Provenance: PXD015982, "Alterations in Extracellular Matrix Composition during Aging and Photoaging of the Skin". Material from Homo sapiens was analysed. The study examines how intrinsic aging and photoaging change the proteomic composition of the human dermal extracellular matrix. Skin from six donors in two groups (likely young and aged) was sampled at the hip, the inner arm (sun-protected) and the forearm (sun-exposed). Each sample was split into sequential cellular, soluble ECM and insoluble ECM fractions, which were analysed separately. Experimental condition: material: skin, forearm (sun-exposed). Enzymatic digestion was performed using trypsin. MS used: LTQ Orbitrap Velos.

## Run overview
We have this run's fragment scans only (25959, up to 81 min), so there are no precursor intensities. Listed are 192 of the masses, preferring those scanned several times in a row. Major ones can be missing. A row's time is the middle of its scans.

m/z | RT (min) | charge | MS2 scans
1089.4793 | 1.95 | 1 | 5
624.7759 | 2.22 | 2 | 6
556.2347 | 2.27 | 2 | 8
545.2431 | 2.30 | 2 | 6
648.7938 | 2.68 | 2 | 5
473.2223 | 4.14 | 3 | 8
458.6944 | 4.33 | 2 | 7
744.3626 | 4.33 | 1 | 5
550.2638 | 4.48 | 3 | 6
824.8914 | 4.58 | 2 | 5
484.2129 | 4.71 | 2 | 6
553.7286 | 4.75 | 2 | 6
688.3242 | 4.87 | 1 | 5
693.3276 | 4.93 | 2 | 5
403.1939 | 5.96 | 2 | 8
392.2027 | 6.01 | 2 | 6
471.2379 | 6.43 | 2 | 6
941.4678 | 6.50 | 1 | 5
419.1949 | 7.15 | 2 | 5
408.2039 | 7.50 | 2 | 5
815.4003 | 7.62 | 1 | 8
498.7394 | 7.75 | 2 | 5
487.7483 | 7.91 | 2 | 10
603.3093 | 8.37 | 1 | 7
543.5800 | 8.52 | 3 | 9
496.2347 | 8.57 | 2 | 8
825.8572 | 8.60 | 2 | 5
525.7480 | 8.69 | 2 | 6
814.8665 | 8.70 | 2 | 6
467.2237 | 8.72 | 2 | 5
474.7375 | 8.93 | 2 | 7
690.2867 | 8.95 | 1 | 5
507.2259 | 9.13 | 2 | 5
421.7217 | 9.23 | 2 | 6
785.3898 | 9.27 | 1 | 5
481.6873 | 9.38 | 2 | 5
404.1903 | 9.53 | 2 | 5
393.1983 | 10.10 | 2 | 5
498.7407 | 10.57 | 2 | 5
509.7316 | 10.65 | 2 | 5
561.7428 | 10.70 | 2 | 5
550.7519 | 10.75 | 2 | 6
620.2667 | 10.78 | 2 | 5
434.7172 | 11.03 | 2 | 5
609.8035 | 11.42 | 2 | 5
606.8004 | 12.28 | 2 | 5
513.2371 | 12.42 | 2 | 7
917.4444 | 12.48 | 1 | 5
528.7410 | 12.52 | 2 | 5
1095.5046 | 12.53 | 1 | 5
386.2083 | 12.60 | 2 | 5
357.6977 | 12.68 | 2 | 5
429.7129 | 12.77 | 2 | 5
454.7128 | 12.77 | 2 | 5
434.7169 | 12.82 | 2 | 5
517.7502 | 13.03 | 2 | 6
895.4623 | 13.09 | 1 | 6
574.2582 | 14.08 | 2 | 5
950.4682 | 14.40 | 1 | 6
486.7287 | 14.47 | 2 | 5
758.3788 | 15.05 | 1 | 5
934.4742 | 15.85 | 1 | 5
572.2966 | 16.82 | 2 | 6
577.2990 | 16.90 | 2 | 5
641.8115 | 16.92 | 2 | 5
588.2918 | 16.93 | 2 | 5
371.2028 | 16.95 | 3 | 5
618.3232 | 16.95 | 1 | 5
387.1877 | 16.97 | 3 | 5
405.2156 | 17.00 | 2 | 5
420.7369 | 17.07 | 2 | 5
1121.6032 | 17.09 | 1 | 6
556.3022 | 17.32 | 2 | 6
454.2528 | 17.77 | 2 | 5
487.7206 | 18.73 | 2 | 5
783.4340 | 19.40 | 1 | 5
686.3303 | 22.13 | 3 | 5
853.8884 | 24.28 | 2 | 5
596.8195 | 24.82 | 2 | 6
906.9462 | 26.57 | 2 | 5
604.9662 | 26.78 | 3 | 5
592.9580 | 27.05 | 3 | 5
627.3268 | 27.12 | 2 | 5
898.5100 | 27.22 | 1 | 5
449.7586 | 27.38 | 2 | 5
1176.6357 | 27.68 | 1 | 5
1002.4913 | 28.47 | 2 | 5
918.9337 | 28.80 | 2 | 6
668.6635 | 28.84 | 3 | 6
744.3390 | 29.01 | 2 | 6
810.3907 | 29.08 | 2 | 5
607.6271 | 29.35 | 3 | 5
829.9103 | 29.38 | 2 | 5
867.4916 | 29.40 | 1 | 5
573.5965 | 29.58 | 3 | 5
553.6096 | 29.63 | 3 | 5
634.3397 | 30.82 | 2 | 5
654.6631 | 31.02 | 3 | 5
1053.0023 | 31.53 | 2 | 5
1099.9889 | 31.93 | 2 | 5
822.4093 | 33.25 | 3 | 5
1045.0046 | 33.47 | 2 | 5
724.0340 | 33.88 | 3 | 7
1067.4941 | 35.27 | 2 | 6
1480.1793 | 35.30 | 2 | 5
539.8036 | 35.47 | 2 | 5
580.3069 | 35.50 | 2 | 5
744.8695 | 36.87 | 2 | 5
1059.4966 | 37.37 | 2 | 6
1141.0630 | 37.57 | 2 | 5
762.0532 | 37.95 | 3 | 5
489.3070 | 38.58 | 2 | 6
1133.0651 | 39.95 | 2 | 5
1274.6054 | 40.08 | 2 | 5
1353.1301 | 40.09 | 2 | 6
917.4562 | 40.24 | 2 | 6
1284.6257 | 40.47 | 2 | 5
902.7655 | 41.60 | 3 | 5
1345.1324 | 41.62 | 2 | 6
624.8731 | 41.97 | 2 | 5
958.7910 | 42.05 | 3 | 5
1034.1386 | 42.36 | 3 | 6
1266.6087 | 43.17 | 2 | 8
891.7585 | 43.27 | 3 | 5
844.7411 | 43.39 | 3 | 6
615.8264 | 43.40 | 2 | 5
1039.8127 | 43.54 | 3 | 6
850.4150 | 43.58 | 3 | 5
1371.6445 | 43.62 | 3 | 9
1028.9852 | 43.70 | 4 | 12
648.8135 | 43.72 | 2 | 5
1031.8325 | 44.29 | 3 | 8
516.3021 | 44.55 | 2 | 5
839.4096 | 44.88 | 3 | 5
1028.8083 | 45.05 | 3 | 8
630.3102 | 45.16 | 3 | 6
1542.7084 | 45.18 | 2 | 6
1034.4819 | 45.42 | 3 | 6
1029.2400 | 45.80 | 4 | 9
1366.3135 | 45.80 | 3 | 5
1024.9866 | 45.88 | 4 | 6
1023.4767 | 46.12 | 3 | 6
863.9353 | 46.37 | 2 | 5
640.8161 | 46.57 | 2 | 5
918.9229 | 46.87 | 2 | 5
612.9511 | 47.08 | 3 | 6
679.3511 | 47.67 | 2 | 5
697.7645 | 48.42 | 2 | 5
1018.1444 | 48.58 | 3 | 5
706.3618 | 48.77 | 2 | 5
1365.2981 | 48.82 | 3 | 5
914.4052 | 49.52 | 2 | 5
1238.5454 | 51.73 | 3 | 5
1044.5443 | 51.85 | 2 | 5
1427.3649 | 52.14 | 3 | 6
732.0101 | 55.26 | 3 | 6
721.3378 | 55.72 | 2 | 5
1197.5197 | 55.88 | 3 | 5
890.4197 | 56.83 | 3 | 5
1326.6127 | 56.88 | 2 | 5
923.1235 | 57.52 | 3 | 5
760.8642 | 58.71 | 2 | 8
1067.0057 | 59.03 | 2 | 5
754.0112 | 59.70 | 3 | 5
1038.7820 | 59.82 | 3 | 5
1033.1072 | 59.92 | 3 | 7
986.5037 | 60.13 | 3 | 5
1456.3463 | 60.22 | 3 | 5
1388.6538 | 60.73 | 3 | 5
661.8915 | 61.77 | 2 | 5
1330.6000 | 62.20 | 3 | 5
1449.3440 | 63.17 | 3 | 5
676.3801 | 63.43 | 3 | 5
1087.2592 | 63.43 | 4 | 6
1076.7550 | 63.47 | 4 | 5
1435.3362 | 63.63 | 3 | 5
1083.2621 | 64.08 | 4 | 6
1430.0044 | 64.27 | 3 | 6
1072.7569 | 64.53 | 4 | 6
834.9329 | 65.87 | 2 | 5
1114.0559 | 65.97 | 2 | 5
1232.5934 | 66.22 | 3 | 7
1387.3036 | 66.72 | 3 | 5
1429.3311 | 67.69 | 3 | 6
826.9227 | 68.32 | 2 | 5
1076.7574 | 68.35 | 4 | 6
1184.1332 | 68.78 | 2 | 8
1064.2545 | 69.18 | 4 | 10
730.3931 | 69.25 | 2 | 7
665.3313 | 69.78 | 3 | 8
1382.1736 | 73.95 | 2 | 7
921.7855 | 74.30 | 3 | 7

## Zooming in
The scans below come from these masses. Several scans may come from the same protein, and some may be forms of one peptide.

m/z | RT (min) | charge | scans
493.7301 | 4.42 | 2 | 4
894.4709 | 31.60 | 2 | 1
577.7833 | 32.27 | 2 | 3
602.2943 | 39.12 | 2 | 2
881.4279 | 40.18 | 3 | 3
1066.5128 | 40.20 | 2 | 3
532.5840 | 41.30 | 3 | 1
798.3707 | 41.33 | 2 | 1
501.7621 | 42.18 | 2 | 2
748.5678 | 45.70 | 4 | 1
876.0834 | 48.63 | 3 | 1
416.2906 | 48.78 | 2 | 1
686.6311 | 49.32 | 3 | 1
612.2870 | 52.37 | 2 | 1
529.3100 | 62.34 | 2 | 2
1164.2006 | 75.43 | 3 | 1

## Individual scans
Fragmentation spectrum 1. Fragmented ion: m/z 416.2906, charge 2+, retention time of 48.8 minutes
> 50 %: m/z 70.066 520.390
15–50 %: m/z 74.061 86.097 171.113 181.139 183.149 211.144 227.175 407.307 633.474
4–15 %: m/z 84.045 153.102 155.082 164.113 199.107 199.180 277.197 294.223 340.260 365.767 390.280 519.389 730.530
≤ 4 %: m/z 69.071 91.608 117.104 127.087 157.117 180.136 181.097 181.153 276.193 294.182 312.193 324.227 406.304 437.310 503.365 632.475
Candidate: TPILLIR(+6)
Reliability: 99%
From: Protein-lysine 6-oxidase (LOX, P28300)
Identified fragments:
70.066: imm P
74.061: a1
86.097: imm L/I
164.113: y1-NH3
171.113: a2
181.097: b2-H2O
181.139: y1
183.149: int(PI-CO)
199.107: b2
199.180: int(IL-CO)
211.144: int(PI)
227.175: int(IL)
277.197: y2-NH3
294.182: b3-H2O
294.223: y2
312.193: b3
324.227: int(PIL)
340.260: int(ILL)
365.767: y6++
390.280: y3-NH3
407.307: y3
437.310: int(PILL)
503.365: y4-NH3
520.390: y4
633.474: y5
730.530: y6

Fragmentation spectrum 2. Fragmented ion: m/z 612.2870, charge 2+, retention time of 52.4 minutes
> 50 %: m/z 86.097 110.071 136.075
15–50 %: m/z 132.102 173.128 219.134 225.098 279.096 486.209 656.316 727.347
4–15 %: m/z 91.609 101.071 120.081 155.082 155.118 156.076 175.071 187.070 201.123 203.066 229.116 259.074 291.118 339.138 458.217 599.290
Candidate: HSNFLGAYDSI
Reliability: 99%
From: Laminin subunit beta-2 (LAMB2, P55268)
Identified fragments:
86.097: imm L/I
110.071: imm H
120.081: imm F
132.102: y1
136.075: imm Y
175.071: int(DS-CO)
201.123: y2-H2O
203.066: int(DS)
219.134: y2
225.098: b2
279.096: int(YD)
339.138: b3
458.217: a4
486.209: b4
599.290: b5
656.316: b6
727.347: b7

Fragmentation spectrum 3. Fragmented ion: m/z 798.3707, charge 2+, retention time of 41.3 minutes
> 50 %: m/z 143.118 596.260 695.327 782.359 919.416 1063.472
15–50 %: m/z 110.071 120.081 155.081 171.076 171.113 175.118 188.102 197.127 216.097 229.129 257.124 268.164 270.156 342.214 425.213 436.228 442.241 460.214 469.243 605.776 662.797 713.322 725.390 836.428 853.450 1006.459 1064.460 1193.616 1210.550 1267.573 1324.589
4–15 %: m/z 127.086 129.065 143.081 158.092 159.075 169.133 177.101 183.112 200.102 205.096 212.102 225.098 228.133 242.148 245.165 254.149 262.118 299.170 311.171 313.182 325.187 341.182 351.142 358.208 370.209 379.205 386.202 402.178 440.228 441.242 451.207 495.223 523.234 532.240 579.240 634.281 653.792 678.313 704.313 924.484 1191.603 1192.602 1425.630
Candidate: GLTGGFGSHSVC(cam)GGFR
Reliability: 99%
From: Keratin, type II cuticular Hb6 (KRT86, O43790) (or a close relative)
Identified fragments:
110.071: imm H
120.081: imm F
143.118: a2
158.092: y1-NH3
159.075: int(TG)
171.113: b2
175.118: y1
177.101: int(GF-CO)
205.096: int(GF)
216.097: int(TGG)
225.098: int(SH)
254.149: b3-H2O
262.118: int(GGF)
311.171: b4-H2O
358.208: a5
379.205: y3
386.202: b5
436.228: y4
451.207: b10++
460.214: y8++
495.223: y9-NH3++
523.234: y10-H2O++
532.240: y10++
579.240: y5-NH3
596.260: y5
605.776: y11++
634.281: y12++
653.792: y13-H2O++
662.797: y13++
678.313: y6-NH3
695.327: y6
704.313: y14-H2O++
713.322: y14++
782.359: y7
919.416: y8
1006.459: y9
1063.472: y10
1210.550: y11
1267.573: y12
1324.589: y13
1425.630: y14

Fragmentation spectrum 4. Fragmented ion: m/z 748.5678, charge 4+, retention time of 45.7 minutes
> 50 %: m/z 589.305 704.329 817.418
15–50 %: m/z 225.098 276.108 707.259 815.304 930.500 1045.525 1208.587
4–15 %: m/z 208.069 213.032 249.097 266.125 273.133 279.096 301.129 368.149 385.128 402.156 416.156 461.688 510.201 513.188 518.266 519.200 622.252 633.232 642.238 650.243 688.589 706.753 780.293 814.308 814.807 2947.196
Candidate: SC(cam)HQHYHSMDEFSHYDLLDANTQR
Reliability: 98%
From: Protein-lysine 6-oxidase (LOX, P28300)
Identified fragments:
225.098: int(HS)
266.125: int(HQ)
273.133: int(HY-CO)
279.096: int(YD)
301.129: int(HY)
385.128: b3
416.156: int(HYD)
510.201: b8-H2O++
513.188: b4
518.266: y4
519.200: b8++
589.305: y5
622.252: a5
642.238: b10++
650.243: b5
704.329: y6
706.753: b11++
780.293: b12++
814.807: b13-H2O++
815.304: b13-NH3++
817.418: y7
930.500: y8
1045.525: y9
1208.587: y10

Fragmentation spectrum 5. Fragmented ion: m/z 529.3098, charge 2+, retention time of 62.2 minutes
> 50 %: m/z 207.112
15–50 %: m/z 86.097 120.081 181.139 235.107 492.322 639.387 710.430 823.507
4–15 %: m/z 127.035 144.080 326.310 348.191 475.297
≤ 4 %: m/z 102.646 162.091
Candidate: YALKHGQLK
Reliability: 85%
From: Homeobox and leucine zipper protein Homez (HOMEZ, Q8IX15)
Identified fragments:
86.097: imm L/I
207.112: a2
235.107: b2
348.191: b3
710.430: y6
823.507: y7

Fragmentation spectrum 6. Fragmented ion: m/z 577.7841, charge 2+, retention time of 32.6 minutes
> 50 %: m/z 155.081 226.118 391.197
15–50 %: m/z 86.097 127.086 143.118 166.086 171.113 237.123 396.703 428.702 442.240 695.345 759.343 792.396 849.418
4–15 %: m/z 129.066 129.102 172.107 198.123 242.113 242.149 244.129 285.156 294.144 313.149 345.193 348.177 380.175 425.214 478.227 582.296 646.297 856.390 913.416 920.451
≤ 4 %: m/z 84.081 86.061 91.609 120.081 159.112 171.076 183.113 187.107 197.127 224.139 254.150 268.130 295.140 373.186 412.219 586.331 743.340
Candidate: GLAGPP(ox)GM(ox)P(ox)GPR
Reliability: 60%
Also possible: GLAGPP(ox)GM(ox)PGP(ox)R (10%)
Positional isomers that this scan does not fully resolve.
From: Collagen alpha-1(III) chain (COL3A1, P02461), if the peptide is right
Identified fragments (best match):
86.097: imm L/I
143.118: a2
171.113: b2
224.139: b3-H2O
226.118: int(AGP)
242.149: b3
268.130: int(GPP(ox))
348.177: y7-CH4SO++
380.175: y7++
396.703: y8-CH4SO++
425.214: y4-NH3
428.702: y8++
442.240: y4
582.296: y6-CH4SO
646.297: y6
695.345: y7-CH4SO
759.343: y7
792.396: y8-CH4SO
849.418: y9-CH4SO
856.390: y8
913.416: y9
920.451: y10-CH4SO

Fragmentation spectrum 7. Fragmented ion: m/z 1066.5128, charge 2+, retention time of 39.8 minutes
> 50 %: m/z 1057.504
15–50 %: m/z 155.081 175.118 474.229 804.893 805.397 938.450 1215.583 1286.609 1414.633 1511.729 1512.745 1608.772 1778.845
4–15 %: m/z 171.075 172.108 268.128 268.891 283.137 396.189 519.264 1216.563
Candidate: GAAGPP(ox)GPPGAAGTPGLQGMP(ox)GER
Reliability: 40%
From: Collagen alpha-1(III) chain (COL3A1, P02461), if the peptide is right
Identified fragments:
155.081: int(GP)
171.075: int(P(ox)G)
172.108: a3
175.118: y1
268.128: int(GPP(ox))
474.229: y4
804.893: y17++
805.397: y17++ isotope
938.450: y20++
1057.504: y10
1215.583: y12
1286.609: y13
1511.729: y16
1512.745: y16 isotope
1608.772: y17
1778.845: y19

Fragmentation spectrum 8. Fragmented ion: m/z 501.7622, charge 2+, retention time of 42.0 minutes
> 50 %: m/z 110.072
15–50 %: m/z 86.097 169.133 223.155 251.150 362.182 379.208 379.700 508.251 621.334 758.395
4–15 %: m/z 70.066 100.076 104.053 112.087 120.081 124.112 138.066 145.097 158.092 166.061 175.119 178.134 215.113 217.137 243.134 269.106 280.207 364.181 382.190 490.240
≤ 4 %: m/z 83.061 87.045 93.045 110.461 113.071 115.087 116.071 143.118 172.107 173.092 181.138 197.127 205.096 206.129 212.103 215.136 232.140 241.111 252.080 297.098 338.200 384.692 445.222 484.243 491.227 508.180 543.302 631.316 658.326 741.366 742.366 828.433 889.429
Candidate: LMHLEFGR
Reliability: 99%
From: Collagen alpha-3(VI) chain (COL6A3, P12111)
Identified fragments:
86.097: imm L/I
104.053: imm M
110.072: imm H
112.087: imm R-NH3
120.081: imm F
158.092: y1-NH3
175.119: y1
205.096: int(FG)
215.113: y2-NH3
217.137: a2
223.155: int(HL-CO)
232.140: y2
241.111: int(MH-CO)
243.134: int(LE)
251.150: int(HL)
269.106: int(MH)
362.182: y3-NH3
364.181: b3-H2O
379.208: y3
379.700: y6++
382.190: b3
445.222: y7++
490.240: y4-H2O
491.227: y4-NH3
508.251: y4
621.334: y5
741.366: y6-NH3
758.395: y6
889.429: y7

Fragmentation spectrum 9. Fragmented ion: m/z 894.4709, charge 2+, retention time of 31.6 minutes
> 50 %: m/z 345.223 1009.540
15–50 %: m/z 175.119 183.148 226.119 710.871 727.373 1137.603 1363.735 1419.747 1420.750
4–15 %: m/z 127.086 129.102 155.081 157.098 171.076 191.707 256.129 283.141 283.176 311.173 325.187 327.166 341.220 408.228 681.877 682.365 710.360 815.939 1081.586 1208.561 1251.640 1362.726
Candidate: TGPIGPQGAPGKP(ox)GPDGLR
Reliability: 35%
From: Collagen alpha-1(V) chain (COL5A1, P20908), if the peptide is right
Identified fragments:
127.086: int(GP-CO)
155.081: int(GP)
171.076: int(P(ox)G)
175.119: y1
226.119: int(PQ)
256.129: b3
283.141: int(GPQ)
283.176: int(PGK)
325.187: int(GPIG)
345.223: y3
408.228: b5-H2O
710.360: y15++
727.373: y7
1009.540: y10
1137.603: y12
1362.726: y14
1363.735: y14 isotope
1419.747: y15
1420.750: y15 isotope

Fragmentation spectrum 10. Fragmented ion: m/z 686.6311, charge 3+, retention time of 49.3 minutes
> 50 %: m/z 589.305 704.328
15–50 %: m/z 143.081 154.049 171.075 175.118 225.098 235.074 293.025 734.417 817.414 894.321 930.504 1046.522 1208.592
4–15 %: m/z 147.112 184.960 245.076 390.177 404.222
Relative to scan 4, this peptide measures about 933.37 Da lighter. Shared peaks include scan 4's y5, y6, y7, y8 and y10.
Candidate: SM(ox)DEFSHYDLLDANTQR
Reliability: 98%
From: Protein-lysine 6-oxidase (LOX, P28300)
Identified fragments:
171.075: b2-CH4SO
175.118: y1
225.098: int(SH)
235.074: b2
245.076: int(DE)
404.222: y3
589.305: y5
704.328: y6
817.414: y7
930.504: y8
1208.592: y10

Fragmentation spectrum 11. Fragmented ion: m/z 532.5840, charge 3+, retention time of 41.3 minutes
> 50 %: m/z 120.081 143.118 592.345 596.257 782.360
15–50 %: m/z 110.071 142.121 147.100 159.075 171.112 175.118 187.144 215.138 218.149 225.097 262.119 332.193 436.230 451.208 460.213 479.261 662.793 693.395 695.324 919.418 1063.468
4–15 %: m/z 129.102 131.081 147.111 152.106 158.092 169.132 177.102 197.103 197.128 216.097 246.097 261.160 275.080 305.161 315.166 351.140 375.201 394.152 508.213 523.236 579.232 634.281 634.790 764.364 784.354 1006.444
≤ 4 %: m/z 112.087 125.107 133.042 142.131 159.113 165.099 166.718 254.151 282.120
Same neutral mass as scan 3, in a different charge state and at about the same time. Recurring here: that scan's y6, y7, y8, y8++, y9, y10, y12++ and y13++.
Candidate: GLTGGFGSHSVC(cam)GGFR
Reliability: 99%
From: Keratin, type II cuticular Hb6 (KRT86, O43790) (or a close relative)
Identified fragments:
110.071: imm H
112.087: imm R-NH3
120.081: imm F
131.081: int(TG-CO)
133.042: imm C(cam)
143.118: a2
158.092: y1-NH3
159.075: int(TG)
171.112: b2
175.118: y1
187.144: int(LT-CO)
197.103: int(SH-CO)
197.128: int(LT-H2O)
215.138: int(LT)
216.097: int(TGG)
225.097: int(SH)
254.151: b3-H2O
262.119: int(GGF)
275.080: int(C(cam)GG)
282.120: int(GSH)
305.161: y2-NH3
436.230: y4
451.208: b10++
460.213: y8++
523.236: y10-H2O++
579.232: y5-NH3
596.257: y5
634.281: y12++
662.793: y13++
695.324: y6
782.360: y7
919.418: y8
1006.444: y9
1063.468: y10

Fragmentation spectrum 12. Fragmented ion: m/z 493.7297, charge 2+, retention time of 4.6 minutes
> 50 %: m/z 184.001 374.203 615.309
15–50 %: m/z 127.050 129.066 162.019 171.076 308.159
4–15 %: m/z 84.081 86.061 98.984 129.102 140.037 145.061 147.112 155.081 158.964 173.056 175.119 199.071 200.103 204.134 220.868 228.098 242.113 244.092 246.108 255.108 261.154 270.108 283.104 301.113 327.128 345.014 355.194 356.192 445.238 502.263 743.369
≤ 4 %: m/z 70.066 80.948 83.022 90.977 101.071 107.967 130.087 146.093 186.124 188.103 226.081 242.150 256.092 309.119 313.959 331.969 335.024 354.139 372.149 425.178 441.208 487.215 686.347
Candidate: GDAGAP(ox)GAP(ox)GGK
Reliability: 90%
From: Collagen alpha-1(III) chain (COL3A1, P02461)
Identified fragments:
70.066: imm P
84.081: imm K-NH3
101.071: int(AG-CO)
129.066: int(AG)
129.102: y1-H2O
130.087: y1-NH3
145.061: a2
147.112: y1
171.076: int(P(ox)G)
173.056: b2
186.124: y2-H2O
200.103: int(AGA)
204.134: y2
226.081: b3-H2O
228.098: int(P(ox)GG)
242.113: int(GAP(ox))
244.092: b3
261.154: y3
283.104: b4-H2O
301.113: b4
308.159: y7++
354.139: b5-H2O
356.192: y4-H2O
372.149: b5
374.203: y4
445.238: y5
502.263: y6
615.309: y7
686.347: y8
743.369: y9

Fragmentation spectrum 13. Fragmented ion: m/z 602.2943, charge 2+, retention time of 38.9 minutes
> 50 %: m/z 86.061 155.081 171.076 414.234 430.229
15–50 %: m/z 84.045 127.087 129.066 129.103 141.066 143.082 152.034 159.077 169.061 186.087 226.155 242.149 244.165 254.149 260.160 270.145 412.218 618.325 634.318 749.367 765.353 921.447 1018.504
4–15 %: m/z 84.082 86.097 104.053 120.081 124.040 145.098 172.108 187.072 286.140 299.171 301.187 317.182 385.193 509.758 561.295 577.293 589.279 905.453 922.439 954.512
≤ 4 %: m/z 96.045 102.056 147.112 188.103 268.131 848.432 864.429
Candidate: GQP(ox)GVMGFP(ox)GPK
Reliability: 40%
Also possible: GQPGVMGFP(ox)GP(ox)K (25%); GQP(ox)GVMGFPGP(ox)K (10%)
Positional isomers that this scan does not fully resolve.
From: Collagen alpha-1(III) chain (COL3A1, P02461) (or a close relative), if the peptide is right
Identified fragments (best match):
84.045: imm Q-NH3
84.082: imm K-NH3
104.053: imm M
120.081: imm F
129.103: y1-H2O
147.112: y1
169.061: b2-NH3
186.087: b2
226.155: y2-H2O
244.165: y2
268.131: int(P(ox)GP)
270.145: int(P(ox)GV)
301.187: y3
414.234: y4
509.758: y10++
618.325: y6
749.367: y7
848.432: y8
905.453: y9
1018.504: y10

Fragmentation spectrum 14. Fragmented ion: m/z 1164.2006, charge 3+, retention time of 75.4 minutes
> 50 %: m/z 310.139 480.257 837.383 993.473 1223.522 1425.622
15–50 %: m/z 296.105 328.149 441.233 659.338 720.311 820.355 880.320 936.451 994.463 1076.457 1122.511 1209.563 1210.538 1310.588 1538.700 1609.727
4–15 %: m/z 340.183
Candidate: C(cam)YGPLEC(cam)PVFPTELAFALDTSEGVNQDTFGR
Reliability: 90%
From: Collagen alpha-3(VI) chain (COL6A3, P12111)
Identified fragments:
296.105: a2
310.139: int(PTE-H2O)
328.149: int(PTE)
340.183: int(PLE)
441.233: int(PTEL)
480.257: y4
659.338: int(PTELAF)
720.311: b6
820.355: y7-NH3
837.383: y7
880.320: b7
936.451: y8
993.473: y9
1076.457: b9
1122.511: y10
1209.563: y11
1223.522: b10
1310.588: y12
1425.622: y13
1538.700: y14
1609.727: y15

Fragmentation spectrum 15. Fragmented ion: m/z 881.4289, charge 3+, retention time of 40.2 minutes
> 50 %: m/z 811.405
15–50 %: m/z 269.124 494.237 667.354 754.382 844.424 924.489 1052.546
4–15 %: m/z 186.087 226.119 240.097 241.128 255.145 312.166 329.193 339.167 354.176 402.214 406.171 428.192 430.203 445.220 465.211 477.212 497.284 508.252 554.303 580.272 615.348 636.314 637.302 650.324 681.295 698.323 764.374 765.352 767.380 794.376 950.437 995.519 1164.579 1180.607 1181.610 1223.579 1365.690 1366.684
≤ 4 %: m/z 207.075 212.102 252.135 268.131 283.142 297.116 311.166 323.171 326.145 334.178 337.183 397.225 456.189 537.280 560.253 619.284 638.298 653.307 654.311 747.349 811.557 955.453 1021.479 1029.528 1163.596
Candidate: GFPGNPGAP(ox)GSPGPAGQQGAIGSP(ox)GPAGPR
Reliability: 35%
From: Collagen alpha-1(III) chain (COL3A1, P02461), if the peptide is right
Identified fragments:
186.087: int(GQ)
212.102: int(NP)
226.119: int(PGA)
252.135: int(PGP)
255.145: y2-NH3
268.131: int(P(ox)GP)
269.124: int(PGN)
283.142: int(GPAG)
312.166: y3-NH3
323.171: int(PGPA)
326.145: int(GNPG)
329.193: y3
334.178: y7++
339.167: int(PGAP(ox))
354.176: int(PAGQ)
456.189: b5-NH3
494.237: int(PGNPGA)
497.284: y5
508.252: int(PGPAGQ)
537.280: y6-NH3
554.303: y6
650.324: y7-NH3
667.354: y7
681.295: b8-NH3
698.323: b8
754.382: y8
767.380: y17++
794.376: y9-NH3
811.405: y9
844.424: y19++
924.489: y10
995.519: y11
1052.546: y12
1163.596: y13-NH3
1180.607: y13
1181.610: y13 isotope
1365.690: y15

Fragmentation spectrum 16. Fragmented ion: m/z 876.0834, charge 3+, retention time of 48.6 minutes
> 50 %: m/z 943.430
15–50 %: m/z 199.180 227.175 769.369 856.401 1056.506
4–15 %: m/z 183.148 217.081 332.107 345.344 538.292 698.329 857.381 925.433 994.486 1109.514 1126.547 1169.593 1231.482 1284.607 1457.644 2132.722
Candidate: LLTSHTGNTSNSEDILSSAC(cam)YTVR
Reliability: 90%
From: Plakophilin-1 (PKP1, Q13835)
Identified fragments:
199.180: a2
217.081: int(SE)
227.175: b2
332.107: int(SED)
538.292: y4
698.329: y5
769.369: y6
856.401: y7
925.433: y8-H2O
943.430: y8
994.486: b10-H2O
1056.506: y9
1109.514: b11-NH3
1126.547: b11
1169.593: y10
1284.607: y11
1457.644: b14

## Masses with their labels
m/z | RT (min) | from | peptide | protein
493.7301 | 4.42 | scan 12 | GDAGAP(ox)GAP(ox)GGK | COL3A1
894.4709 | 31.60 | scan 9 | TGPIGPQGAPGKP(ox)GPDGLR (only a guess) | COL5A1, if the peptide is right
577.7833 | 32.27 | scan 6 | GLAGPP(ox)GM(ox)P(ox)GPR (uncertain) | COL3A1, if the peptide is right
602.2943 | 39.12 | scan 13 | GQP(ox)GVMGFP(ox)GPK (only a guess) | COL3A1 (or a close relative), if the peptide is right
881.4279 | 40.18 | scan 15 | GFPGNPGAP(ox)GSPGPAGQQGAIGSP(ox)GPAGPR (only a guess) | COL3A1, if the peptide is right
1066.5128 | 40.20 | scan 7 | GAAGPP(ox)GPPGAAGTPGLQGMP(ox)GER (only a guess) | COL3A1, if the peptide is right
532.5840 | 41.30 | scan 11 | GLTGGFGSHSVC(cam)GGFR | KRT86 (or a close relative)
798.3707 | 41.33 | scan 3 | GLTGGFGSHSVC(cam)GGFR | KRT86 (or a close relative)
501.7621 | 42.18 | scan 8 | LMHLEFGR | COL6A3
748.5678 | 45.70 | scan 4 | SC(cam)HQHYHSMDEFSHYDLLDANTQR | LOX
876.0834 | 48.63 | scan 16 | LLTSHTGNTSNSEDILSSAC(cam)YTVR | PKP1
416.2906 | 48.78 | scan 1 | TPILLIR(+6) | LOX
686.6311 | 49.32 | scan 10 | SM(ox)DEFSHYDLLDANTQR | LOX
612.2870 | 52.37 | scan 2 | HSNFLGAYDSI | LAMB2
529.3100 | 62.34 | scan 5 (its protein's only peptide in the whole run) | YALKHGQLK | HOMEZ (rests on one peptide)
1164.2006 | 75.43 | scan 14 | C(cam)YGPLEC(cam)PVFPTELAFALDTSEGVNQDTFGR | COL6A3

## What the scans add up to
- Scans 1, 4 and 10: 3 peptides of Protein-lysine 6-oxidase (LOX, P28300). These scans cover residues 89-95 and 290-313 of its 417 residues.
- Scans 8 and 14: 2 peptides of Collagen alpha-3(VI) chain (COL6A3, P12111). These scans cover residues 1991-1998 and 2390-2420 of its 3177 residues.